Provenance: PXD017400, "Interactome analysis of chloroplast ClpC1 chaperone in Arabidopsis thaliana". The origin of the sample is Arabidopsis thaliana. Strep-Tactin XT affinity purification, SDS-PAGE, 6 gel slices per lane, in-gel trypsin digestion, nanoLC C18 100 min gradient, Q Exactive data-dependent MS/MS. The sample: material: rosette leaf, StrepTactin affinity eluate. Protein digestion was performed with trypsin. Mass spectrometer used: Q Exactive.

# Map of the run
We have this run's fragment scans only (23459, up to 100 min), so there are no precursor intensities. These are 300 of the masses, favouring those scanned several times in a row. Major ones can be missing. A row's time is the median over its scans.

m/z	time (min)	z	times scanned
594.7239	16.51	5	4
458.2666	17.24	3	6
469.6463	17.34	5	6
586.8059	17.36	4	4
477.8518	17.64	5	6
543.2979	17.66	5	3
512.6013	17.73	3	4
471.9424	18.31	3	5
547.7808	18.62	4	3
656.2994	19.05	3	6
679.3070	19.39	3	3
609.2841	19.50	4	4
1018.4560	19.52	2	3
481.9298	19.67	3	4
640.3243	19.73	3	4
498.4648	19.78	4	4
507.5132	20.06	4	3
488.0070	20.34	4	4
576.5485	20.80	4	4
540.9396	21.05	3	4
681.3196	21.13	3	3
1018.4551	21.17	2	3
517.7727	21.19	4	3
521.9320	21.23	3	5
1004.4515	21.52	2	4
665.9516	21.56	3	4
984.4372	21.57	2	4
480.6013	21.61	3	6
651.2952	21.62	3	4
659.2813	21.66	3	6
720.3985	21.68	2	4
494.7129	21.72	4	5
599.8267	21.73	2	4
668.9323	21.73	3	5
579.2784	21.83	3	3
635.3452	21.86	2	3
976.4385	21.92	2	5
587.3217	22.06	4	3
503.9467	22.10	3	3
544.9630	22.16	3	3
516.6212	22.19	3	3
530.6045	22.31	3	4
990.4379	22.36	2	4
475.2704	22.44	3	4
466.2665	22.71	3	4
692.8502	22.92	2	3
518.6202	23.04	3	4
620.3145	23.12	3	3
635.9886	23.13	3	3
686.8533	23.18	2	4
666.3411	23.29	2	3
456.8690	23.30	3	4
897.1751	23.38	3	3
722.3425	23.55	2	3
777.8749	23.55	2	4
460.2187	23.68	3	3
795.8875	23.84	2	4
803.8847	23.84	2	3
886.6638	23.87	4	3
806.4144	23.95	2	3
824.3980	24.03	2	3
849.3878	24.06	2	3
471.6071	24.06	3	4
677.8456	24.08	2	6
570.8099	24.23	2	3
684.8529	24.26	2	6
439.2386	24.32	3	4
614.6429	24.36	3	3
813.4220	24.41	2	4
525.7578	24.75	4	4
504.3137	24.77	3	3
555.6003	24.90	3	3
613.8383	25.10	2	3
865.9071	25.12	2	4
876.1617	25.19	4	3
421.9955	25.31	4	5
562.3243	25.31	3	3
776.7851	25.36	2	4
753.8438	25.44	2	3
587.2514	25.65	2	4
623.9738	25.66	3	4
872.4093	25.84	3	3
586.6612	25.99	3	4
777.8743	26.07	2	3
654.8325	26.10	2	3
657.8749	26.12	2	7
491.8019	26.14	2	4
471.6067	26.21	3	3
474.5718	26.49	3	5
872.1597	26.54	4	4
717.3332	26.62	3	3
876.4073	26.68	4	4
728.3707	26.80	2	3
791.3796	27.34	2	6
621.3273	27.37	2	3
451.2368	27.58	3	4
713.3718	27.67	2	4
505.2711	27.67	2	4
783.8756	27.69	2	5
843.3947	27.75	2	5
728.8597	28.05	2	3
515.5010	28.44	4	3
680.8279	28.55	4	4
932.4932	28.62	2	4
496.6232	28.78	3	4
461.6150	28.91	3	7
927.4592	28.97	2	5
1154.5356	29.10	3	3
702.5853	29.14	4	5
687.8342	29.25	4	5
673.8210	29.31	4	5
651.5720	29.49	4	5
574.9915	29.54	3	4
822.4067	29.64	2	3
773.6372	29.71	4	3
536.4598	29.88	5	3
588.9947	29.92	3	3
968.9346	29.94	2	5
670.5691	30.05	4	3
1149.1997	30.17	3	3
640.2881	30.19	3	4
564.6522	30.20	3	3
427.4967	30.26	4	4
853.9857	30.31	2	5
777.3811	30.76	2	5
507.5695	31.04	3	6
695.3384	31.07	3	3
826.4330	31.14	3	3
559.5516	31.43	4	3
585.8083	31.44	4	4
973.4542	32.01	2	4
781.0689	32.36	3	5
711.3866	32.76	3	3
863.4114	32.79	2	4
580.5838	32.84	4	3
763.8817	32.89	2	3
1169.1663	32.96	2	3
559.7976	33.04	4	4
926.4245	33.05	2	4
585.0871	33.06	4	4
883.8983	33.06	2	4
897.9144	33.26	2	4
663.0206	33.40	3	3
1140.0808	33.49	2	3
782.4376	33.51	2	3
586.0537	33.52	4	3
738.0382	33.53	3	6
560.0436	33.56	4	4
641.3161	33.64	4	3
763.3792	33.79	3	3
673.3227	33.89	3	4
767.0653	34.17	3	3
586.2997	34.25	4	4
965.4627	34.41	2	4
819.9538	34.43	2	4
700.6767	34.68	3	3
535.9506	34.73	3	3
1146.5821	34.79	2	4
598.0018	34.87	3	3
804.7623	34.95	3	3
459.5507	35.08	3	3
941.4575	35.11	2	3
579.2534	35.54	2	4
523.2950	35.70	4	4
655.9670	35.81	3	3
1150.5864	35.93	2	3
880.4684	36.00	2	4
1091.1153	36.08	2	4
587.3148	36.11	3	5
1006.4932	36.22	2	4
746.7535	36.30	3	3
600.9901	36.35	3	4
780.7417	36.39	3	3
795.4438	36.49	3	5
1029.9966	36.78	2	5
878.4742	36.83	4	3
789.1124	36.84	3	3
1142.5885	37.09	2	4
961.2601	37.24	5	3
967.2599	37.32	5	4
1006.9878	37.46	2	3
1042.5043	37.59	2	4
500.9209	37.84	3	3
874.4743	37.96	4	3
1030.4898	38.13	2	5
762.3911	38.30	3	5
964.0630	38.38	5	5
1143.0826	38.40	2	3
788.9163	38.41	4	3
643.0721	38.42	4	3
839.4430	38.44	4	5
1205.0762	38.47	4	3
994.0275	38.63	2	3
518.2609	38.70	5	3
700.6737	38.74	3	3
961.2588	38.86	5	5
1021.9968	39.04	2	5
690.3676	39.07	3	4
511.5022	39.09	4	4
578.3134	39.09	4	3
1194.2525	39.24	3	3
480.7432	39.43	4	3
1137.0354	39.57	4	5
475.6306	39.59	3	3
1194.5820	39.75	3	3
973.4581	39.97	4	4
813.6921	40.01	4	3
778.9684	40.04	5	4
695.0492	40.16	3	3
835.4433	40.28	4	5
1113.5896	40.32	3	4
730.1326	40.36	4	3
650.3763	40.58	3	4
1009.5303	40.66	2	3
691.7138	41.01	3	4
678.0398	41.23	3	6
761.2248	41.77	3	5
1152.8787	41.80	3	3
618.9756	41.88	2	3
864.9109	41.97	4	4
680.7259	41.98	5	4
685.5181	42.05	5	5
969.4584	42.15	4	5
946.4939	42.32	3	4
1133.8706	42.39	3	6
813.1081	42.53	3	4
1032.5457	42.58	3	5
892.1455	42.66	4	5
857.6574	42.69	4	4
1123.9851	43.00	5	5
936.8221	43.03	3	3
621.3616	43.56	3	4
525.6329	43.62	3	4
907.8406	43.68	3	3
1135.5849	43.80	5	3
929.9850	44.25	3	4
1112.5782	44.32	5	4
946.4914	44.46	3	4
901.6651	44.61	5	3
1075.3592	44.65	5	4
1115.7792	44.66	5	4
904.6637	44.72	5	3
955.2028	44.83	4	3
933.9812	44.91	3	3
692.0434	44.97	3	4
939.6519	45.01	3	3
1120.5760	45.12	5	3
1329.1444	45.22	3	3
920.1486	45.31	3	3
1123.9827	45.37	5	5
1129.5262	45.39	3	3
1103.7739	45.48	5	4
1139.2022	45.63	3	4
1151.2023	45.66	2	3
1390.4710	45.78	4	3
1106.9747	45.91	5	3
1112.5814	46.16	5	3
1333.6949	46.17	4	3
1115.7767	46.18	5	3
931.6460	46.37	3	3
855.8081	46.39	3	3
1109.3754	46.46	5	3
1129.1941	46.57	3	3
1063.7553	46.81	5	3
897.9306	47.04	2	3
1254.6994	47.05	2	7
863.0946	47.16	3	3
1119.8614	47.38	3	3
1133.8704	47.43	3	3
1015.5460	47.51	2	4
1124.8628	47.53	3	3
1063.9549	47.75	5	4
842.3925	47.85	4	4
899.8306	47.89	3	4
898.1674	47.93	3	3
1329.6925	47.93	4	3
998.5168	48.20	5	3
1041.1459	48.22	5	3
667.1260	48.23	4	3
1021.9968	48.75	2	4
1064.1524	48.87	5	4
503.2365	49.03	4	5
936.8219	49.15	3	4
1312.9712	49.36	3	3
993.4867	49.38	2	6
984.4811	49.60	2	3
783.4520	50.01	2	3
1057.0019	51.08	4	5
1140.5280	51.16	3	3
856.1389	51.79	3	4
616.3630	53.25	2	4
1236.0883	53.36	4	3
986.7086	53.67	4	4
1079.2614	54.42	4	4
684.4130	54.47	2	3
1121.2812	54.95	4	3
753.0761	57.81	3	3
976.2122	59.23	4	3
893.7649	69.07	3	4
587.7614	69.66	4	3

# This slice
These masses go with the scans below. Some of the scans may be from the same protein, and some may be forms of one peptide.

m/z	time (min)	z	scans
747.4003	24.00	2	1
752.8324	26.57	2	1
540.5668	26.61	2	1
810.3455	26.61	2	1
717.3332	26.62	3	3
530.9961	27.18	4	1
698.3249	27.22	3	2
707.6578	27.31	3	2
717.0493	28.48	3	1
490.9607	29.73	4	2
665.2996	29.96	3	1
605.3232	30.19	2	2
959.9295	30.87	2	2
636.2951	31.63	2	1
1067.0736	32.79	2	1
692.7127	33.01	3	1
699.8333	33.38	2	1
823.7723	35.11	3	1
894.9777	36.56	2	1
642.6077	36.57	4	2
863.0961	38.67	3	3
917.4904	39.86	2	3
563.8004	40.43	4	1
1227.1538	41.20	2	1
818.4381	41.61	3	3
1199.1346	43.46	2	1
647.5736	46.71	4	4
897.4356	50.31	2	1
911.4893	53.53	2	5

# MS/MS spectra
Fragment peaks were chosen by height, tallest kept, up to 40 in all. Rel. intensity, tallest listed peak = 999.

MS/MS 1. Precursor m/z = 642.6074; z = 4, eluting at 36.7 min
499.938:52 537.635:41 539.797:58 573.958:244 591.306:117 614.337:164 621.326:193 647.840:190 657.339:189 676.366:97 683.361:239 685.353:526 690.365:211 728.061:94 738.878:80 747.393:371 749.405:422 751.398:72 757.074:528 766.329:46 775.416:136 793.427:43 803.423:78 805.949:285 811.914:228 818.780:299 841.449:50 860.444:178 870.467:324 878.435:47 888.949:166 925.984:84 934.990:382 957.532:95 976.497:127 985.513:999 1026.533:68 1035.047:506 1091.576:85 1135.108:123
Assignment: IK(cam)SLVTEELKQYFRPEFLNR
P(correct): 0.70
Protein: Chaperone protein ClpC1, chloroplastic (CLPC1, Q9FI56) (or a close relative), if the peptide is right
Fragment annotation: 499.94 (y_11(3+)), 537.64 (y_12(3+)), 539.80 (y_8(2+)), 614.34 (y_19(4+)), 621.33 (y_9(2+)), 657.34 (y_15(3+)), 685.35 (y_10(2+)), 690.37 (y_16(3+)), 728.06 (y_17(3+)), 749.41 (y_11(2+)), 757.07 (y_18(3+)), 775.42 (y_6), 805.95 (y_12(2+)), 818.78 (y_19(3+)), 870.47 (y_13(2+)), 925.98 (y_14-18(2+)), 934.99 (y_14(2+)), 957.53 (b_8), 976.50 (y_15-18(2+)), 985.51 (y_15(2+)), 1026.53 (y_16-17(2+)), 1035.05 (y_16(2+)), 1091.58 (y_17(2+)), 1135.11 (y_18(2+))

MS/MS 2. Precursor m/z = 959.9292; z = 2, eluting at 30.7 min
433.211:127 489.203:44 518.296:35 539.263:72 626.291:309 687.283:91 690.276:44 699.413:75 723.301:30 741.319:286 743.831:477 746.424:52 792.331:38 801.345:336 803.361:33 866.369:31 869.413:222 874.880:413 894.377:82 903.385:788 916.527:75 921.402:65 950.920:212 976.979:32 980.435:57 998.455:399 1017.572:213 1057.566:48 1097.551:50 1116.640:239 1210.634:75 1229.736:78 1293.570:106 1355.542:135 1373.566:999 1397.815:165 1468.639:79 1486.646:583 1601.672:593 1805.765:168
Assignment: IGFDLD(-h2o)YDEKDSSYNR
P(correct): 0.45
Other contenders: IGFDLDYD(-h2o)EKDSSYNR 0.45
Protein: Chaperone protein ClpC1, chloroplastic (CLPC1, Q9FI56)
Fragment annotation, assuming the first: 433.21 (b_4), 489.20 (int(DLD(-h2o)Y)), 539.26 (y_4), 626.29 (y_5), 687.28 (y_11(2+)), 723.30 (y_6-18), 741.32 (y_6), 743.83 (y_12(2+)), 792.33 (y_13-18(2+)), 801.35 (y_13(2+)), 866.37 (y_14-17(2+)), 869.41 (y_7), 874.88 (y_14(2+)), 894.38 (y_15-18(2+)), 903.39 (y_15(2+)), 921.40 (b_8), 950.92 (precursor-18(2+)), 980.44 (y_8-18), 998.46 (y_8), 1293.57 (b_11), 1355.54 (y_11-18), 1373.57 (y_11), 1468.64 (y_12-18), 1486.65 (y_12), 1601.67 (y_13), 1805.77 (y_15)

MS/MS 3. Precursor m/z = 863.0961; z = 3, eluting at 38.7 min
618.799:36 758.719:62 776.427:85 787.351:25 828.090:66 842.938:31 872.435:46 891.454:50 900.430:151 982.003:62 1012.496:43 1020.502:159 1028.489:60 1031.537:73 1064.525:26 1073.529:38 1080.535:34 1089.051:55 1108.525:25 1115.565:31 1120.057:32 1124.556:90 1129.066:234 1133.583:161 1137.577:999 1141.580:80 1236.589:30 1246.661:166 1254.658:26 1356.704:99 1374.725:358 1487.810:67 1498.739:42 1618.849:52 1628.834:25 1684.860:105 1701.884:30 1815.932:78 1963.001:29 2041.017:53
Assignment: (cam)-AHPDVFNMMLQILEDGRLTDSK
P(correct): 0.25
Other contenders: AHPDVFNM(cam)MLQILEDGRLTDSK 0.10
Protein: Chaperone protein ClpC1, chloroplastic (CLPC1, Q9FI56) (or a close relative), if the peptide is right
Fragment annotation, assuming the first: 776.43 (y_7), 891.45 (y_8), 1020.50 (y_9), 1115.57 (y_10-18), 1120.06 (b_19(2+)), 1133.58 (y_10), 1246.66 (y_11), 1356.70 (y_12-18), 1374.73 (y_12), 1487.81 (y_13), 1618.85 (y_14)

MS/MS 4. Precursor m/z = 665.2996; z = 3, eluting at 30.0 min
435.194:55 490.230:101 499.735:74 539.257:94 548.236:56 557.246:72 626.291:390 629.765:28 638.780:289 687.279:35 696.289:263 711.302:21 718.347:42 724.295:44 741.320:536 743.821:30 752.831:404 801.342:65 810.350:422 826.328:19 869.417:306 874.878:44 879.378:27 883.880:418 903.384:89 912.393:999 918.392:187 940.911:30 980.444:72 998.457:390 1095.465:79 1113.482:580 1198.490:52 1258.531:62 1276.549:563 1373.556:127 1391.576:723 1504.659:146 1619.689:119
Assignment: none found

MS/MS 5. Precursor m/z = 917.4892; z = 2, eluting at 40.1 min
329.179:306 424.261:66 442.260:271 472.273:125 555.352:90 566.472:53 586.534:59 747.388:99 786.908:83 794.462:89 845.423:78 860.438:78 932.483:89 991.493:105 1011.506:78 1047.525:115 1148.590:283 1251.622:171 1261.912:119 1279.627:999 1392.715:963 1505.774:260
Assignment: NTLLIMTSNVGS(fo)SVIEK
P(correct): 0.20
Other contenders: NTLLIMTSNVGSS(fo)VIEK 0.20
Protein: Chaperone protein ClpC1, chloroplastic (CLPC1, Q9FI56) (or a close relative), if the peptide is right
Fragment annotation, assuming the first: 329.18 (b_3), 424.26 (b_4-18), 442.26 (b_4), 555.35 (b_5), 747.39 (y_7), 1047.53 (y_10), 1148.59 (y_11), 1279.63 (y_12), 1392.72 (y_13), 1505.77 (y_14)

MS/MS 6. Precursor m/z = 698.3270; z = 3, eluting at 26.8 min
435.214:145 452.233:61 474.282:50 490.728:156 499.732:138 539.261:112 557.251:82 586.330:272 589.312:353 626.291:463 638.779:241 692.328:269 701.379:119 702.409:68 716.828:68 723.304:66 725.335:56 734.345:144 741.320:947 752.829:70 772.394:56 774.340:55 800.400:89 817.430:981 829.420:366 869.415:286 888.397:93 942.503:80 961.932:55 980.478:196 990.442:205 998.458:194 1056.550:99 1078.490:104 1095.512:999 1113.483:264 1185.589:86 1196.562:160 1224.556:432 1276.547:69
Assignment: RIGFDLDYDEKDSSYNR
P(correct): 0.99
Protein: Chaperone protein ClpC1, chloroplastic (CLPC1, Q9FI56)
Fragment annotation: 435.21 (y_7(2+)), 452.23 (y_3), 474.28 (b_4), 490.73 (y_8-18(2+)), 499.73 (y_8(2+)), 539.26 (y_4), 557.25 (y_9(2+)), 589.31 (b_5), 626.29 (y_5), 638.78 (y_10(2+)), 692.33 (precursor-18(3+)), 723.30 (y_6-18), 725.34 (b_12-18(2+)), 734.35 (b_12(2+)), 741.32 (y_6), 752.83 (y_12(2+)), 800.40 (b_7-17), 817.43 (b_7), 869.42 (y_7), 980.48 (b_8), 998.46 (y_8), 1078.49 (b_9-17), 1095.51 (b_9), 1113.48 (y_9), 1196.56 (a_10), 1224.56 (b_10), 1276.55 (y_10)

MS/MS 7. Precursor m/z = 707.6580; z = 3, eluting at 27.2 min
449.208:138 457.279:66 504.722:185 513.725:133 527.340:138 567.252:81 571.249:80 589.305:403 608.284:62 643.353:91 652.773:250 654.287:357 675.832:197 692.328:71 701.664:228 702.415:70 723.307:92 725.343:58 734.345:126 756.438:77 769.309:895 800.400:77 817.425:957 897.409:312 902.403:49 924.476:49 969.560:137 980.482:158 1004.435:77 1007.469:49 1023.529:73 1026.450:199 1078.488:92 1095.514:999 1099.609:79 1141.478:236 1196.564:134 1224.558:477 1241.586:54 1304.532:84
Compared with scan 6, the neutral mass is about 27.99 Da heavier. Recurring here: that scan's b_5, b_7, b_8, b_9, b_10 and b_12(2+). Moved by the same mass, divided by the ion's charge: that scan's y_4 to 567.25, y_5 to 654.29, y_6 to 769.31, y_7 to 897.41, y_7(2+) to 449.21.
Assignment: RIGFDLDYDEKDSS(fo)YNR
P(correct): 0.80
Other contenders: RIGFDLDYDEKDS(fo)SYNR 0.05
Protein: Chaperone protein ClpC1, chloroplastic (CLPC1, Q9FI56)
Fragment annotation, assuming the first: 449.21 (y_7(2+)), 504.72 (y_8-18(2+)), 513.73 (y_8(2+)), 567.25 (y_4), 571.25 (y_9(2+)), 589.31 (b_5), 652.77 (y_10(2+)), 654.29 (y_5), 701.66 (precursor-18(3+)), 725.34 (b_12-18(2+)), 734.35 (b_12(2+)), 769.31 (y_6), 800.40 (b_7-17), 817.43 (b_7), 897.41 (y_7), 980.48 (b_8), 1026.45 (y_8), 1078.49 (b_9-17), 1095.51 (b_9), 1141.48 (y_9), 1196.56 (a_10), 1224.56 (b_10), 1304.53 (y_10)

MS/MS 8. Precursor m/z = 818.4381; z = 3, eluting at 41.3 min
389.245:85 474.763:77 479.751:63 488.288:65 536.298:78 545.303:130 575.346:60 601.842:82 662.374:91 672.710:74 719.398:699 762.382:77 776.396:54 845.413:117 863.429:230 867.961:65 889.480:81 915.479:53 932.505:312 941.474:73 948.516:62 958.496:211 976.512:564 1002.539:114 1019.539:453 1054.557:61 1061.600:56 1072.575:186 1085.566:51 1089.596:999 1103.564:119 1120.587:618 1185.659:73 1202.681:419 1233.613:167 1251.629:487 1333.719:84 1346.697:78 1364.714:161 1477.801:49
Assignment: TVDFK(cam)NTLLIMTSNVGSSVIEK
P(correct): 0.45
Other contenders: TVD(cam)FKNTLLIMTSNVGSSVIEK 0.10; (cam)-TVDFKNTLLIMTSNVGSSVIEK 0.10
Protein: Chaperone protein ClpC1, chloroplastic (CLPC1, Q9FI56) (or a close relative), if the peptide is right
Fragment annotation, assuming the first: 389.25 (y_3), 479.75 (b_8-18(2+)), 536.30 (b_9-18(2+)), 545.30 (b_9(2+)), 575.35 (y_5), 601.84 (b_10(2+)), 662.37 (y_6), 719.40 (y_7), 762.38 (b_6), 845.41 (b_7-18), 863.43 (b_7), 867.96 (b_15(2+)), 915.48 (y_9-17), 932.51 (y_9), 948.52 (a_8), 958.50 (b_8-18), 976.51 (b_8), 1019.54 (y_10), 1061.60 (a_9), 1072.58 (b_9-17), 1089.60 (b_9), 1103.56 (y_11-17), 1120.59 (y_11), 1185.66 (b_10-17), 1202.68 (b_10), 1233.61 (y_12-18), 1251.63 (y_12), 1333.72 (b_11), 1346.70 (y_13-18), 1364.71 (y_13), 1477.80 (y_14)

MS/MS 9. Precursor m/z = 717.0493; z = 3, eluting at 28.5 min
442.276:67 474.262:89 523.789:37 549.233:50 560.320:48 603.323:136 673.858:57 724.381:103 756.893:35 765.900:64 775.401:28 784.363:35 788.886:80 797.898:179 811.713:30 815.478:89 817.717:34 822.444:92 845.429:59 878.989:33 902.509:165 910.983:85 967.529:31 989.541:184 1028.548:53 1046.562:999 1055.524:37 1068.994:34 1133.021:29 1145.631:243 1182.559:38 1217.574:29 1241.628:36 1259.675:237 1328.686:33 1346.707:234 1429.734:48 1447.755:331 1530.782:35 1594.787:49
Assignment: NTLLIM(ox)TSNVGSSVIEK(cam)GGR
P(correct): 0.55
Other contenders: NTLLIM(ox)TSNVGSSVIE(cam)KGGR 0.20
Protein: Chaperone protein ClpC1, chloroplastic (CLPC1, Q9FI56) (or a close relative), if the peptide is right
Fragment annotation, assuming the first: 523.79 (y_10(2+)), 603.32 (y_5), 673.86 (y_13(2+)), 724.38 (y_14(2+)), 765.90 (y_15-64(2+)), 797.90 (y_15(2+)), 815.48 (y_7), 845.43 (y_16-18(2+)), 878.99 (y_17-64(2+)), 902.51 (y_8), 910.98 (y_17(2+)), 967.53 (y_18(2+)), 989.54 (y_9), 1028.55 (y_10-18), 1046.56 (y_10), 1145.63 (y_11), 1259.68 (y_12), 1328.69 (y_13-18), 1346.71 (y_13), 1429.73 (y_14-18), 1447.76 (y_14), 1594.79 (y_15)

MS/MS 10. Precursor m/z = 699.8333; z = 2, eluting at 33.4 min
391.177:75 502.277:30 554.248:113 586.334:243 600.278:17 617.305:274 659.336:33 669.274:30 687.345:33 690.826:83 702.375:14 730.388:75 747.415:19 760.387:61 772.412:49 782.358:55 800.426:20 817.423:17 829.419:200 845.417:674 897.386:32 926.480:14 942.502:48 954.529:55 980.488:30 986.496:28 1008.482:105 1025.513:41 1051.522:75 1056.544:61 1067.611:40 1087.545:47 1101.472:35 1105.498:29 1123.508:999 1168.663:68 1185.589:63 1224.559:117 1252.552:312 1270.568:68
Assignment: (fo)-RIGFDLDYDEK
P(correct): 0.75
Protein: Chaperone protein ClpC1, chloroplastic (CLPC1, Q9FI56), if the peptide is right
Fragment annotation: 502.28 (b_4), 554.25 (y_4), 600.28 (b_5-17), 617.31 (b_5), 669.27 (y_5), 690.83 (precursor-18(2+)), 730.39 (b_6), 782.36 (y_6), 817.42 (a_7), 845.42 (b_7), 897.39 (y_7), 980.49 (a_8), 1008.48 (b_8), 1101.47 (y_9), 1105.50 (b_9-18), 1123.51 (b_9), 1224.56 (a_10), 1252.55 (b_10)

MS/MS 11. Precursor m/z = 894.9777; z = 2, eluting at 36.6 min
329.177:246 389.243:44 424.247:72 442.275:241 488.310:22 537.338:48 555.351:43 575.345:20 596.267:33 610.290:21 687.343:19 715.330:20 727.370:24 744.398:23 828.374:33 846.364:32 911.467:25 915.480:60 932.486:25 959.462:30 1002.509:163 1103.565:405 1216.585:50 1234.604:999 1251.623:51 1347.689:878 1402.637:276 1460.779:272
Assignment: NTLLIMTSN(-nh3)VGSSVIEK
P(correct): 0.70
Protein: Chaperone protein ClpC1, chloroplastic (CLPC1, Q9FI56) (or a close relative), if the peptide is right
Fragment annotation: 329.18 (b_3), 389.24 (y_3), 424.25 (b_4-18), 442.28 (b_4), 488.31 (y_4), 537.34 (b_5-18), 555.35 (b_5), 575.35 (y_5), 915.48 (y_9), 1002.51 (y_10), 1103.57 (y_11), 1216.59 (y_12-18), 1234.60 (y_12), 1347.69 (y_13), 1460.78 (y_14)

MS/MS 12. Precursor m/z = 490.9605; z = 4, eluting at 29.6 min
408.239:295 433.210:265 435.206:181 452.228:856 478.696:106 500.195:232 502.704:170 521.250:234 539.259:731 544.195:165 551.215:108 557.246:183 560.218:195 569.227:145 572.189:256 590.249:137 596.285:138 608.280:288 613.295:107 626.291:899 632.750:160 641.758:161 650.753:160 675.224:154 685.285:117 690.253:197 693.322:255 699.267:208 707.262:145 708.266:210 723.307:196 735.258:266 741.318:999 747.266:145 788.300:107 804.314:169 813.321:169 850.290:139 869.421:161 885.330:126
Relative to scan 6, the neutral mass is about 132.15 Da lighter. Shared peaks include that scan's y_3, y_4, y_5, y_6, y_7 and y_7(2+).
Assignment: IGFDLDYDEKDSSYNR + an aluminium ion in place of three protons (+23.958 Da) (site open)
P(correct): 0.90
Protein: Chaperone protein ClpC1, chloroplastic (CLPC1, Q9FI56)
Fragment annotation: 433.21 (b_4), 435.21 (y_7(2+)), 452.23 (y_3), 502.70 (y_8-18(2+)), 521.25 (y_4-18), 539.26 (y_4), 560.22 (y_9-18(2+)), 569.23 (y_9(2+)), 608.28 (y_5-18), 626.29 (y_5), 641.76 (y_10-18(2+)), 650.75 (y_10(2+)), 699.27 (y_11-18(2+)), 708.27 (y_11(2+)), 723.31 (y_6-18), 741.32 (y_6), 813.32 (y_13-18(2+)), 869.42 (y_7), 885.33 (b_15-17(2+))

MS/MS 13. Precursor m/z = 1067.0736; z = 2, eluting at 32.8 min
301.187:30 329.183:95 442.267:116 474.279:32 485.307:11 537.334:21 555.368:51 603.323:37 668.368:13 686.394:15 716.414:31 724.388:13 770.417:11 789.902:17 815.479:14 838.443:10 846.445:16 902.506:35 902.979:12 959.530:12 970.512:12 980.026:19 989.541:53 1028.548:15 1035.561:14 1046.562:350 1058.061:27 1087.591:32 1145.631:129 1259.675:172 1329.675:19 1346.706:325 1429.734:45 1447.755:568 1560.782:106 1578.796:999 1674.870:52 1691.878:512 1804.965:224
Assignment: NTLLIMTSNVGSSVIEK(cam)GGR
P(correct): 0.70
Protein: Chaperone protein ClpC1, chloroplastic (CLPC1, Q9FI56) (or a close relative), if the peptide is right
Fragment annotation: 301.19 (a_3), 329.18 (b_3), 442.27 (b_4), 474.28 (y_4), 603.32 (y_5), 686.39 (b_6), 716.41 (y_6), 724.39 (y_14(2+)), 770.42 (b_7-17), 789.90 (y_15(2+)), 815.48 (y_7), 846.45 (y_16(2+)), 902.51 (y_8), 902.98 (y_17(2+)), 959.53 (y_18(2+)), 970.51 (b_9-18), 980.03 (b_19(2+)), 989.54 (y_9), 1028.55 (y_10-18), 1046.56 (y_10), 1058.06 (precursor-18(2+)), 1087.59 (b_10), 1145.63 (y_11), 1259.68 (y_12), 1329.68 (y_13-17), 1346.71 (y_13), 1429.73 (y_14-18), 1447.76 (y_14), 1560.78 (y_15-18), 1578.80 (y_15), 1674.87 (y_16-17), 1691.88 (y_16), 1804.97 (y_17)

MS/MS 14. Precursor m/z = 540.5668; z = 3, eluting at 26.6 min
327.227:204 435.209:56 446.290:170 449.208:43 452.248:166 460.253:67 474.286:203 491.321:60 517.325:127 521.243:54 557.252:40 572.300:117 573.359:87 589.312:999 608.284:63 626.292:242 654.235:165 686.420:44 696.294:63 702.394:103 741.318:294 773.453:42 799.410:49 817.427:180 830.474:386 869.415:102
Compared with scan 6, the neutral mass is about 473.28 Da lighter. Shared peaks include scan 6's y_5, y_6, y_7, y_7(2+) and y_9(2+).
Assignment: DLDYDEKDSSYNR
P(correct): 0.90
Protein: Chaperone protein ClpC1, chloroplastic (CLPC1, Q9FI56)
Fragment annotation: 435.21 (y_7(2+)), 521.24 (y_4-18), 557.25 (y_9(2+)), 608.28 (y_5-18), 626.29 (y_5), 696.29 (y_11(2+)), 741.32 (y_6), 869.42 (y_7)

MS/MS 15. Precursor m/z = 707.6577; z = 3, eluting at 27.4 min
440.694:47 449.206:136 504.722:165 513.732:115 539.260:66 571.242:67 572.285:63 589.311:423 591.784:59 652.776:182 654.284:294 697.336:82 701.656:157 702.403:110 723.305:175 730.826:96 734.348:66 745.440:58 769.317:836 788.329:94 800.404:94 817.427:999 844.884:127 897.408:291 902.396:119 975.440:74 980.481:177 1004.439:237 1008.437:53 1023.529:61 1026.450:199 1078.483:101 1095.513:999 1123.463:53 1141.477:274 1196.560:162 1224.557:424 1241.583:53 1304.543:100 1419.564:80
Against scan 6, the neutral mass is about 27.99 Da heavier. Shared peaks include that scan's b_5, b_7, b_8, b_9, b_10, b_12(2+) and y_4. Shifted by that mass, divided by the ion's charge: scan 6's y_5 to 654.28, y_6 to 769.32, y_7 to 897.41, y_7(2+) to 449.21, y_8 to 1026.45.
Assignment: RIGFDLDYDEKDS(fo)SYNR
P(correct): 0.85
Other contenders: RIGFDLDYDEKDSS(fo)YNR 0.05
Protein: Chaperone protein ClpC1, chloroplastic (CLPC1, Q9FI56)
Fragment annotation, assuming the first: 440.69 (y_7-17(2+)), 449.21 (y_7(2+)), 504.72 (y_8-18(2+)), 513.73 (y_8(2+)), 539.26 (y_4), 571.24 (y_9(2+)), 572.29 (b_5-17), 589.31 (b_5), 652.78 (y_10(2+)), 654.28 (y_5), 701.66 (precursor-18(3+)), 702.40 (b_6), 734.35 (b_12(2+)), 769.32 (y_6), 800.40 (b_7-17), 817.43 (b_7), 897.41 (y_7), 980.48 (b_8), 1008.44 (y_8-18), 1026.45 (y_8), 1078.48 (b_9-17), 1095.51 (b_9), 1123.46 (y_9-18), 1141.48 (y_9), 1196.56 (a_10), 1224.56 (b_10), 1304.54 (y_10), 1419.56 (y_11)

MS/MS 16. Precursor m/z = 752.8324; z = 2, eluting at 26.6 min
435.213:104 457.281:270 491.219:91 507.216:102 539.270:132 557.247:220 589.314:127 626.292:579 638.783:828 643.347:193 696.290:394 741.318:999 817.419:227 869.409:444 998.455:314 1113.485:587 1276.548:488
Against scan 14, this peptide measures about 115.03 Da lighter. Recurring here: that scan's y_5, y_6, y_7, y_7(2+), y_9(2+) and y_11(2+).
Assignment: LDYDEKDSSYNR
P(correct): 0.99
Protein: Chaperone protein ClpC1, chloroplastic (CLPC1, Q9FI56)
Fragment annotation: 435.21 (y_7(2+)), 491.22 (y_8-17(2+)), 507.22 (b_4), 557.25 (y_9(2+)), 626.29 (y_5), 638.78 (y_10(2+)), 696.29 (y_11(2+)), 741.32 (y_6), 869.41 (y_7), 998.46 (y_8), 1113.49 (y_9), 1276.55 (y_10)

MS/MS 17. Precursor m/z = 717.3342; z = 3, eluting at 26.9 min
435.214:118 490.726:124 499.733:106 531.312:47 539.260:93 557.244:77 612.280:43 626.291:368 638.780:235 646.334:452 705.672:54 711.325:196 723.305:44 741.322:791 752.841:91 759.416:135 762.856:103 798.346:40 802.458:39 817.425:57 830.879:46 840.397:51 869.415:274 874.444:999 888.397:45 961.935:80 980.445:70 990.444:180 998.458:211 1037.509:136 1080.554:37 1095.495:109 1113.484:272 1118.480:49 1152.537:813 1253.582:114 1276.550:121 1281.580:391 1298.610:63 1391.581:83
Compared with scan 6, the neutral mass is about 57.02 Da heavier. Shared peaks include scan 6's y_7(2+), y_8, y_8(2+), y_9, y_9(2+), y_10, y_10(2+) and y_12(2+). Moved by the same mass: scan 6's b_4 to 531.31, b_5 to 646.33, b_7 to 874.44, b_8 to 1037.51, b_9 to 1152.54.
Assignment: (cam)-RIGFDLDYDEKDSSYNR
P(correct): 0.60
Other contenders: RIGFD(cam)LDYDEKDSSYNR 0.05
Protein: Chaperone protein ClpC1, chloroplastic (CLPC1, Q9FI56), if the peptide is right
Fragment annotation, assuming the first: 435.21 (y_7(2+)), 490.73 (y_8-18(2+)), 499.73 (y_8(2+)), 531.31 (b_4), 539.26 (y_4), 557.24 (y_9(2+)), 626.29 (y_5), 638.78 (y_10(2+)), 646.33 (b_5), 711.33 (precursor-18(3+)), 723.31 (y_6-18), 741.32 (y_6), 752.84 (y_12(2+)), 759.42 (b_6), 762.86 (b_12(2+)), 869.42 (y_7), 874.44 (b_7), 980.45 (y_8-18), 998.46 (y_8), 1037.51 (b_8), 1113.48 (y_9), 1152.54 (b_9), 1253.58 (a_10), 1276.55 (y_10), 1281.58 (b_10), 1391.58 (y_11)

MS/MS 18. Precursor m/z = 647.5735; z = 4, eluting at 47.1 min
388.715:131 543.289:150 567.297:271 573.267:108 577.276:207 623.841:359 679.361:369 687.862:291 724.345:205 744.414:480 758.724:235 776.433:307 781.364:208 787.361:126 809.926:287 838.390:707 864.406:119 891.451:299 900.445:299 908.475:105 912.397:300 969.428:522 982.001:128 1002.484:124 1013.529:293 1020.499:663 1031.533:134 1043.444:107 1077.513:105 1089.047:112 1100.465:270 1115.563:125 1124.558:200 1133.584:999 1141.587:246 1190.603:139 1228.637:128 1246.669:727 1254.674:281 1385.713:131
Assignment: AH(cam)PDVFNMMLQILEDGRLTDSK
P(correct): 0.40
Other contenders: AHPD(cam)VFNMMLQILEDGRLTDSK 0.20; (cam)-AHPDVFNMMLQILEDGRLTDSK 0.10
Protein: Chaperone protein ClpC1, chloroplastic (CLPC1, Q9FI56) (or a close relative), if the peptide is right
Fragment annotation, assuming the first: 388.72 (y_7(2+)), 567.30 (y_10(2+)), 573.27 (int(PDVFN)), 577.28 (b_5), 623.84 (y_11(2+)), 679.36 (y_12-17(2+)), 687.86 (y_12(2+)), 724.35 (b_6), 744.41 (y_13(2+)), 776.43 (y_7), 809.93 (y_14(2+)), 838.39 (b_7), 891.45 (y_8), 969.43 (b_8), 1002.48 (y_9-18), 1020.50 (y_9), 1100.47 (b_9), 1115.56 (y_10-18), 1133.58 (y_10), 1228.64 (y_11-18), 1246.67 (y_11)

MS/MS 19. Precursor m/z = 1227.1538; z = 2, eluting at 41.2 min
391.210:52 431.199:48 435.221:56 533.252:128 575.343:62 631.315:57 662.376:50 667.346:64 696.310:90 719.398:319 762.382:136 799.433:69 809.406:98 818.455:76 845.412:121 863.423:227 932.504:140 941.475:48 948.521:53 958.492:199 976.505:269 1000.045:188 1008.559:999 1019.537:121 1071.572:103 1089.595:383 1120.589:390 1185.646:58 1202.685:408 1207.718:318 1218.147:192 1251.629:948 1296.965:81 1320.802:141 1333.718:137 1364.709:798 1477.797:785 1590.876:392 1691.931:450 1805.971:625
Assignment: TVDFK(cam)NTLLIMTSNVGSSVIEK
P(correct): 0.40
Other contenders: (cam)-TVDFKNTLLIMTSNVGSSVIEK 0.20; TVD(cam)FKNTLLIMTSNVGSSVIEK 0.10
Protein: Chaperone protein ClpC1, chloroplastic (CLPC1, Q9FI56) (or a close relative), if the peptide is right
Fragment annotation, assuming the first: 575.34 (y_5), 631.32 (b_5-17), 662.38 (y_6), 719.40 (y_7), 762.38 (b_6), 818.46 (y_8), 845.41 (b_7-18), 863.42 (b_7), 932.50 (y_9), 948.52 (a_8), 958.49 (b_8-18), 976.51 (b_8), 1019.54 (y_10), 1071.57 (b_9-18), 1089.60 (b_9), 1120.59 (y_11), 1185.65 (b_10-17), 1202.69 (b_10), 1218.15 (precursor-18(2+)), 1251.63 (y_12), 1333.72 (b_11), 1364.71 (y_13), 1477.80 (y_14), 1590.88 (y_15), 1691.93 (y_16), 1805.97 (y_17)

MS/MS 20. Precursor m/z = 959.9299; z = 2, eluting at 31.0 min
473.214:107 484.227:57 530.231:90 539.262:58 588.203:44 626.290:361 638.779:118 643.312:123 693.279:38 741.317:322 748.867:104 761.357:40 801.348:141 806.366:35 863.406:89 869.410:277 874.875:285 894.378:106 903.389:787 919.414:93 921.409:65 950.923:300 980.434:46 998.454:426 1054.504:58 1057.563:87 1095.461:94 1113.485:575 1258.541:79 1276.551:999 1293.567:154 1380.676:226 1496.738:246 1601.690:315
Assignment: IGFD(-h2o)LDYDEKDSSYNR
P(correct): 0.45
Other contenders: IGFDLD(-h2o)YDEKDSSYNR 0.45
Protein: Chaperone protein ClpC1, chloroplastic (CLPC1, Q9FI56)
Fragment annotation, assuming the first: 539.26 (y_4), 626.29 (y_5), 638.78 (y_10(2+)), 643.31 (b_6), 741.32 (y_6), 801.35 (y_13(2+)), 806.37 (b_7), 869.41 (y_7), 874.88 (y_14(2+)), 894.38 (y_15-18(2+)), 903.39 (y_15(2+)), 921.41 (b_8), 950.92 (precursor-18(2+)), 980.43 (y_8-18), 998.45 (y_8), 1095.46 (y_9-18), 1113.49 (y_9), 1258.54 (y_10-18), 1276.55 (y_10), 1293.57 (b_11), 1601.69 (y_13)

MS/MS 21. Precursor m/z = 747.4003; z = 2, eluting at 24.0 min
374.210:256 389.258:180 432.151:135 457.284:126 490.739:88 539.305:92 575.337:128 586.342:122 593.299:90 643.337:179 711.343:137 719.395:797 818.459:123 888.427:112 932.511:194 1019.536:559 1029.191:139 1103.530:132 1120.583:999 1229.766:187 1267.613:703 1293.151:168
Assignment: LIM(ox)TSNVGSSVIEK
P(correct): 0.99
Protein: Chaperone protein ClpC1, chloroplastic (CLPC1, Q9FI56) (or a close relative)
Fragment annotation: 374.21 (b_3), 575.34 (y_5), 719.40 (y_7), 818.46 (y_8), 932.51 (y_9), 1019.54 (y_10), 1120.58 (y_11), 1267.61 (y_12)

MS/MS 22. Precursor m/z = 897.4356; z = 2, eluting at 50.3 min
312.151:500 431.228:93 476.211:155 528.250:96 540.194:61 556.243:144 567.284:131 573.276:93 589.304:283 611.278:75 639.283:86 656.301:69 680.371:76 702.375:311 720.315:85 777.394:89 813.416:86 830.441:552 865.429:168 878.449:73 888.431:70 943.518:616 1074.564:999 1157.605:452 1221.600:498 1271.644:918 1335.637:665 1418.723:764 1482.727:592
Assignment: PDVFNM(ox)MLQILEDGR
P(correct): 0.95
Protein: Chaperone protein ClpC1, chloroplastic (CLPC1, Q9FI56) (or a close relative)
Fragment annotation: 312.15 (b_3), 476.21 (y_4), 540.19 (int(FNM(ox)M)), 556.24 (b_5-17), 573.28 (b_5), 589.30 (y_5), 656.30 (b_6-64), 702.38 (y_6), 720.32 (b_6), 813.42 (y_7-17), 830.44 (y_7), 888.43 (precursor-18(2+)), 943.52 (y_8), 1074.56 (y_9), 1157.61 (y_10-64), 1221.60 (y_10), 1271.64 (y_11-64), 1335.64 (y_11), 1418.72 (y_12-64), 1482.73 (y_12)

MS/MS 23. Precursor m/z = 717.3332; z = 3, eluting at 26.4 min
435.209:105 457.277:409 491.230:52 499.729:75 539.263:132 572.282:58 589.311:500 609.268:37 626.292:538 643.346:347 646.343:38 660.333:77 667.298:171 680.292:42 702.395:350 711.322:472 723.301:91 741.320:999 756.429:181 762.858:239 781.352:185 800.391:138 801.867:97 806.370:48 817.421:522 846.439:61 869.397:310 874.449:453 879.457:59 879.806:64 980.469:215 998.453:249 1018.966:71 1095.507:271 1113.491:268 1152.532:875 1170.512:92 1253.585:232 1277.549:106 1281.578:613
Relative to scan 6, the neutral mass is about 57.02 Da heavier. Shared peaks include scan 6's b_8, y_4, y_5, y_6, y_7, y_7(2+), y_8 and y_8(2+). Moved by the same mass, divided by the ion's charge: scan 6's b_9 to 1152.53, b_10 to 1281.58, b_12(2+) to 762.86, y_9 to 1170.51, y_10(2+) to 667.30.
Assignment: RIGFDLDYD(cam)EKDSSYNR
P(correct): 0.85
Protein: Chaperone protein ClpC1, chloroplastic (CLPC1, Q9FI56)
Fragment annotation: 435.21 (y_7(2+)), 499.73 (y_8(2+)), 539.26 (y_4), 572.28 (b_5-17), 589.31 (b_5), 609.27 (y_5-17), 626.29 (y_5), 667.30 (y_10(2+)), 702.40 (b_6), 711.32 (precursor-18(3+)), 723.30 (y_6-18), 741.32 (y_6), 762.86 (b_12(2+)), 781.35 (y_12(2+)), 800.39 (b_7-17), 806.37 (b_13(2+)), 817.42 (b_7), 869.40 (y_7), 980.47 (b_8), 998.45 (y_8), 1152.53 (b_9), 1170.51 (y_9), 1253.59 (a_10), 1281.58 (b_10)

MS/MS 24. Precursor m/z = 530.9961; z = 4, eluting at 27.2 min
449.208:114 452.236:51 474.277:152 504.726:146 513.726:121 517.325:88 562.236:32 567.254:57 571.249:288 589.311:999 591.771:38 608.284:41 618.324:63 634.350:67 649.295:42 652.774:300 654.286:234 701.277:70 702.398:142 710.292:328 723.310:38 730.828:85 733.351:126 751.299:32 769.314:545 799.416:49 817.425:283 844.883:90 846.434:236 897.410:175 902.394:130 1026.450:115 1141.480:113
The same neutral mass as scan 15, at another charge and at about the same time. A modification may sit on another residue here, which would move the fragments between the two sites. The peaks in common include scan 15's y_6, y_7, y_7(2+), y_8, y_8(2+), y_9, y_9(2+) and y_10(2+).
Assignment: RIGFDLDYDEKDSS(fo)YNR
P(correct): 0.85
Protein: Chaperone protein ClpC1, chloroplastic (CLPC1, Q9FI56)
Fragment annotation: 449.21 (y_7(2+)), 474.28 (b_4), 504.73 (y_8-18(2+)), 513.73 (y_8(2+)), 562.24 (y_9-18(2+)), 567.25 (y_4), 571.25 (y_9(2+)), 589.31 (b_5), 652.77 (y_10(2+)), 654.29 (y_5), 701.28 (y_11-18(2+)), 702.40 (b_6), 710.29 (y_11(2+)), 751.30 (y_6-18), 769.31 (y_6), 799.42 (b_7-18), 817.43 (b_7), 897.41 (y_7), 1026.45 (y_8), 1141.48 (y_9)

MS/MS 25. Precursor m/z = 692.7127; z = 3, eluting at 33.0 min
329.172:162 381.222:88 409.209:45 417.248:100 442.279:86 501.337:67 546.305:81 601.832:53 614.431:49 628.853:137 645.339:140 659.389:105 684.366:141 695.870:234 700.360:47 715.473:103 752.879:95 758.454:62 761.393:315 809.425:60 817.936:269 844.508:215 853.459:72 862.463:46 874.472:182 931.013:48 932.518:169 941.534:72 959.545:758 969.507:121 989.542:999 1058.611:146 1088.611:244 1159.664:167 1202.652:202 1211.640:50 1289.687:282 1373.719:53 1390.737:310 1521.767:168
Assignment: NTLLIMTSNVGSSVIEKGGR
P(correct): 0.99
Protein: Chaperone protein ClpC1, chloroplastic (CLPC1, Q9FI56) (or a close relative)
Fragment annotation: 546.31 (y_5), 601.83 (y_12(2+)), 645.34 (y_13(2+)), 659.39 (y_6), 695.87 (y_14(2+)), 752.88 (y_15-17(2+)), 758.45 (y_7), 761.39 (y_15(2+)), 809.43 (y_16-17(2+)), 817.94 (y_16(2+)), 874.47 (b_8), 931.01 (y_18(2+)), 932.52 (y_9), 989.54 (y_10), 1088.61 (y_11), 1202.65 (y_12), 1289.69 (y_13), 1373.72 (y_14-17), 1390.74 (y_14), 1521.77 (y_15)

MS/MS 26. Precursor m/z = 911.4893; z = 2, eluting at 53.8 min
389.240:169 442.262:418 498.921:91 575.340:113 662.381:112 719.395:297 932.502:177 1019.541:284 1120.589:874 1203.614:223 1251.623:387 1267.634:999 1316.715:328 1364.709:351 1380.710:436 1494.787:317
Compared with scan 21, the neutral mass is about 328.18 Da heavier. Recurring here: scan 21's y_5, y_7, y_9, y_10, y_11 and y_12.
Assignment: NTLLIM(ox)TSNVGSSVIEK
P(correct): 0.99
Protein: Chaperone protein ClpC1, chloroplastic (CLPC1, Q9FI56) (or a close relative)
Fragment annotation: 389.24 (y_3), 442.26 (b_4), 575.34 (y_5), 662.38 (y_6), 719.40 (y_7), 932.50 (y_9), 1019.54 (y_10), 1120.59 (y_11), 1267.63 (y_12), 1316.72 (y_13-64), 1380.71 (y_13)

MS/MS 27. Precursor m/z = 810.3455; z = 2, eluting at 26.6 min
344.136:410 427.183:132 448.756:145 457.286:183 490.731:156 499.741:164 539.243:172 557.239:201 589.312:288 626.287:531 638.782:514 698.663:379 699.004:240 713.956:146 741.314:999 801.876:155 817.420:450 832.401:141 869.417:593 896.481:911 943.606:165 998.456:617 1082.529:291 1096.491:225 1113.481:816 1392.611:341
Same neutral mass as scan 14, at another charge and at about the same time. Recurring here: scan 14's y_5, y_6, y_7 and y_9(2+).
Assignment: DLDYDEKDSSYNR
P(correct): 0.99
Protein: Chaperone protein ClpC1, chloroplastic (CLPC1, Q9FI56)
Fragment annotation: 490.73 (y_8-18(2+)), 557.24 (y_9(2+)), 626.29 (y_5), 638.78 (y_10(2+)), 741.31 (y_6), 869.42 (y_7), 998.46 (y_8), 1113.48 (y_9)

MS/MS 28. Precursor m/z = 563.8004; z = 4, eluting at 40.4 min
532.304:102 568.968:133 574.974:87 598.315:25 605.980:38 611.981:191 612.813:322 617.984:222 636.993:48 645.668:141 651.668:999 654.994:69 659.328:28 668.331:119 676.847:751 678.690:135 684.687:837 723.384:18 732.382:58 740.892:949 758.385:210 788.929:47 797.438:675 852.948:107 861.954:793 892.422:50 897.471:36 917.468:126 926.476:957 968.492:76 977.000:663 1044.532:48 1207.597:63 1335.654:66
Assignment: SLVTEELKQYFRPEFLN(-nh3)R
P(correct): 0.65
Protein: Chaperone protein ClpC1, chloroplastic (CLPC1, Q9FI56) (or a close relative), if the peptide is right
Fragment annotation: 574.97 (y_13(3+)), 612.81 (y_9(2+)), 617.98 (y_14(3+)), 651.67 (y_15(3+)), 659.33 (b_6), 668.33 (y_10-17(2+)), 676.85 (y_10(2+)), 684.69 (y_16(3+)), 732.38 (y_11-17(2+)), 740.89 (y_11(2+)), 758.39 (y_6), 788.93 (y_12-17(2+)), 797.44 (y_12(2+)), 852.95 (y_13-18(2+)), 861.95 (y_13(2+)), 897.47 (y_7-17), 917.47 (y_14-18(2+)), 926.48 (y_14(2+)), 968.49 (y_15-17(2+)), 977.00 (y_15(2+)), 1044.53 (y_8-17), 1207.60 (y_9-17), 1335.65 (y_10-17)

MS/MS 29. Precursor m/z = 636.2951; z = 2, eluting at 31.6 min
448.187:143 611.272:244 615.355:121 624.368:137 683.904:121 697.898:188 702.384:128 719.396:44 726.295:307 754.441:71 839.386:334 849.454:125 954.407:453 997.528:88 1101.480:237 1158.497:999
Assignment: IGFDLDYDE(cam)K
P(correct): 0.35
Other contenders: IGFDLDYD(cam)EK 0.25; IGFDLDYDEK(cam) 0.10
Protein: Chaperone protein ClpC1, chloroplastic (CLPC1, Q9FI56), if the peptide is right
Fragment annotation, assuming the first: 611.27 (y_4), 726.30 (y_5), 839.39 (y_6), 954.41 (y_7), 1101.48 (y_8), 1158.50 (y_9)

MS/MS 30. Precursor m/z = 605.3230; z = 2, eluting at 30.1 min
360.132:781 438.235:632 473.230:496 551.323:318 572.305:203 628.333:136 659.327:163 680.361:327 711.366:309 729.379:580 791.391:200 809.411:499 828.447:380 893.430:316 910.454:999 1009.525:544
Assignment: SLVTEELKQY
P(correct): 0.99
Protein: Chaperone protein ClpC1, chloroplastic (CLPC1, Q9FI56) (or a close relative)
Fragment annotation: 438.24 (y_3), 551.32 (y_4), 659.33 (b_6), 680.36 (y_5), 791.39 (y_6-18), 809.41 (y_6), 893.43 (y_7-17), 910.45 (y_7), 1009.53 (y_8)

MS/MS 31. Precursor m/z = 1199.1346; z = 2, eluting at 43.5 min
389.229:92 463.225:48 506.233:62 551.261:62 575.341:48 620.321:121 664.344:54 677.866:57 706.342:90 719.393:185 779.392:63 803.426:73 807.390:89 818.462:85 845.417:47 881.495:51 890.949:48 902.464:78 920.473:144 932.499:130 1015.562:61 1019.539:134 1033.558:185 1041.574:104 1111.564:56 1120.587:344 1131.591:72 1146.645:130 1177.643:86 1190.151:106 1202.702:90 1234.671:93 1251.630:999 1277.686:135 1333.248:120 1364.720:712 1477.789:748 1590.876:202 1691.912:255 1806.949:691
Relative to scan 26, the neutral mass is about 575.29 Da heavier. Shared peaks include that scan's y_5, y_7, y_9, y_10 and y_11.
Assignment: TVDFKN(deam)TLLIMTSNVGSSVIEK
P(correct): 0.99
Protein: Chaperone protein ClpC1, chloroplastic (CLPC1, Q9FI56) (or a close relative)
Fragment annotation: 463.23 (b_4), 575.34 (y_5), 706.34 (b_6), 719.39 (y_7), 779.39 (a_7), 807.39 (b_7), 818.46 (y_8), 902.46 (b_8-18), 920.47 (b_8), 932.50 (y_9), 1019.54 (y_10), 1033.56 (b_9), 1041.57 (y_19(2+)), 1120.59 (y_11), 1146.65 (b_10), 1251.63 (y_12), 1277.69 (b_11), 1364.72 (y_13), 1477.79 (y_14), 1590.88 (y_15), 1691.91 (y_16), 1806.95 (y_17)

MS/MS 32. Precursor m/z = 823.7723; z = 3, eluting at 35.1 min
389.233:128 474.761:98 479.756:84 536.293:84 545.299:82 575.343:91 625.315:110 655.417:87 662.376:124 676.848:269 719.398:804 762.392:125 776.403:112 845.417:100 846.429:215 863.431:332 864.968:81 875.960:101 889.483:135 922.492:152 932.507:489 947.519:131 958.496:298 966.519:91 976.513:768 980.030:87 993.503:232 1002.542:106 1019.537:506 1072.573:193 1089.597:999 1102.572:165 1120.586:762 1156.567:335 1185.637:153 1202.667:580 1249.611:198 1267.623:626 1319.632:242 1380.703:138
Relative to scan 26, the neutral mass is about 647.33 Da heavier. Shared peaks include that scan's y_5, y_6, y_7, y_9, y_10, y_11, y_12 and y_13. Moved by the same mass: that scan's b_4 to 1089.60 (b_9 here).
Assignment: TVDFK(cam)NTLLIM(ox)TSNVGSSVIEK
P(correct): 0.50
Other contenders: TVD(cam)FKNTLLIM(ox)TSNVGSSVIEK 0.15
Protein: Chaperone protein ClpC1, chloroplastic (CLPC1, Q9FI56) (or a close relative), if the peptide is right
Fragment annotation, assuming the first: 389.23 (y_3), 479.76 (b_8-18(2+)), 536.29 (b_9-18(2+)), 545.30 (b_9(2+)), 575.34 (y_5), 625.32 (y_12-18(2+)), 662.38 (y_6), 719.40 (y_7), 762.39 (b_6), 845.42 (b_7-18), 863.43 (b_7), 875.96 (b_15(2+)), 932.51 (y_9), 958.50 (b_8-18), 976.51 (b_8), 1019.54 (y_10), 1072.57 (b_9-17), 1089.60 (b_9), 1102.57 (y_11-18), 1120.59 (y_11), 1185.64 (b_10-17), 1202.67 (b_10), 1249.61 (y_12-18), 1267.62 (y_12), 1380.70 (y_13)

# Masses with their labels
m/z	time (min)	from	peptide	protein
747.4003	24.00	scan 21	LIM(ox)TSNVGSSVIEK	CLPC1 (or a close relative)
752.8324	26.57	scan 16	LDYDEKDSSYNR	CLPC1
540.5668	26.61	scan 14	DLDYDEKDSSYNR	CLPC1
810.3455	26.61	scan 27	DLDYDEKDSSYNR	CLPC1
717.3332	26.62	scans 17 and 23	RIGFDLDYD(cam)EKDSSYNR	CLPC1
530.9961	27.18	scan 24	RIGFDLDYDEKDSS(fo)YNR	CLPC1
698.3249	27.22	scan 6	RIGFDLDYDEKDSSYNR	CLPC1
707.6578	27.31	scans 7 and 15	RIGFDLDYDEKDS(fo)SYNR (site uncertain)	CLPC1
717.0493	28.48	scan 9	NTLLIM(ox)TSNVGSSVIEK(cam)GGR (uncertain)	CLPC1 (or a close relative), if the peptide is right
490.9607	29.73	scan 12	IGFDLDYDEKDSSYNR + an aluminium ion in place of three protons (+23.958 Da) (site open)	CLPC1
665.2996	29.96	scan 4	unknown	-
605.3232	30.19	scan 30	SLVTEELKQY	CLPC1 (or a close relative)
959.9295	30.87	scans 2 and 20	IGFDLD(-h2o)YDEKDSSYNR (site uncertain)	CLPC1
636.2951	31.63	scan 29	IGFDLDYDE(cam)K (only a guess)	CLPC1, if the peptide is right
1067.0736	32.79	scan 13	NTLLIMTSNVGSSVIEK(cam)GGR (uncertain)	CLPC1 (or a close relative), if the peptide is right
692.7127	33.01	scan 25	NTLLIMTSNVGSSVIEKGGR	CLPC1 (or a close relative)
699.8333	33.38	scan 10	(fo)-RIGFDLDYDEK (uncertain)	CLPC1, if the peptide is right
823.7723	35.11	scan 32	TVDFK(cam)NTLLIM(ox)TSNVGSSVIEK (uncertain)	CLPC1 (or a close relative), if the peptide is right
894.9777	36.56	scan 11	NTLLIMTSN(-nh3)VGSSVIEK (uncertain)	CLPC1 (or a close relative), if the peptide is right
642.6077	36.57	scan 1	IK(cam)SLVTEELKQYFRPEFLNR (uncertain)	CLPC1 (or a close relative), if the peptide is right
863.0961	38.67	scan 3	(cam)-AHPDVFNMMLQILEDGRLTDSK (only a guess)	CLPC1 (or a close relative), if the peptide is right
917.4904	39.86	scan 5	NTLLIMTSNVGS(fo)SVIEK (only a guess)	CLPC1 (or a close relative), if the peptide is right
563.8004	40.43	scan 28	SLVTEELKQYFRPEFLN(-nh3)R (uncertain)	CLPC1 (or a close relative), if the peptide is right
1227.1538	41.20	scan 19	TVDFK(cam)NTLLIMTSNVGSSVIEK (only a guess)	CLPC1 (or a close relative), if the peptide is right
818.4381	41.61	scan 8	TVDFK(cam)NTLLIMTSNVGSSVIEK (only a guess)	CLPC1 (or a close relative), if the peptide is right
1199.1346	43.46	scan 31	TVDFKN(deam)TLLIMTSNVGSSVIEK	CLPC1 (or a close relative)
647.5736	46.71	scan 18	AH(cam)PDVFNMMLQILEDGRLTDSK (only a guess)	CLPC1 (or a close relative), if the peptide is right
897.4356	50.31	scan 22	PDVFNM(ox)MLQILEDGR	CLPC1 (or a close relative)
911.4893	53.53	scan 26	NTLLIM(ox)TSNVGSSVIEK	CLPC1 (or a close relative)

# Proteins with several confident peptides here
- Scans 2, 6, 7, 12, 14, 15, 16, 20, 21, 22, 23, 24, 25, 26, 27, 30 and 31: 10 peptides of Chaperone protein ClpC1, chloroplastic (CLPC1, Q9FI56). These scans cover residues 724-738, 746-787 and 790-799 of its 929 residues. 6 of the peptides could also come from a close relative. Scans 1, 3, 5, 8, 9, 10, 11, 13, 17, 18, 19, 28, 29 and 32 may belong here too.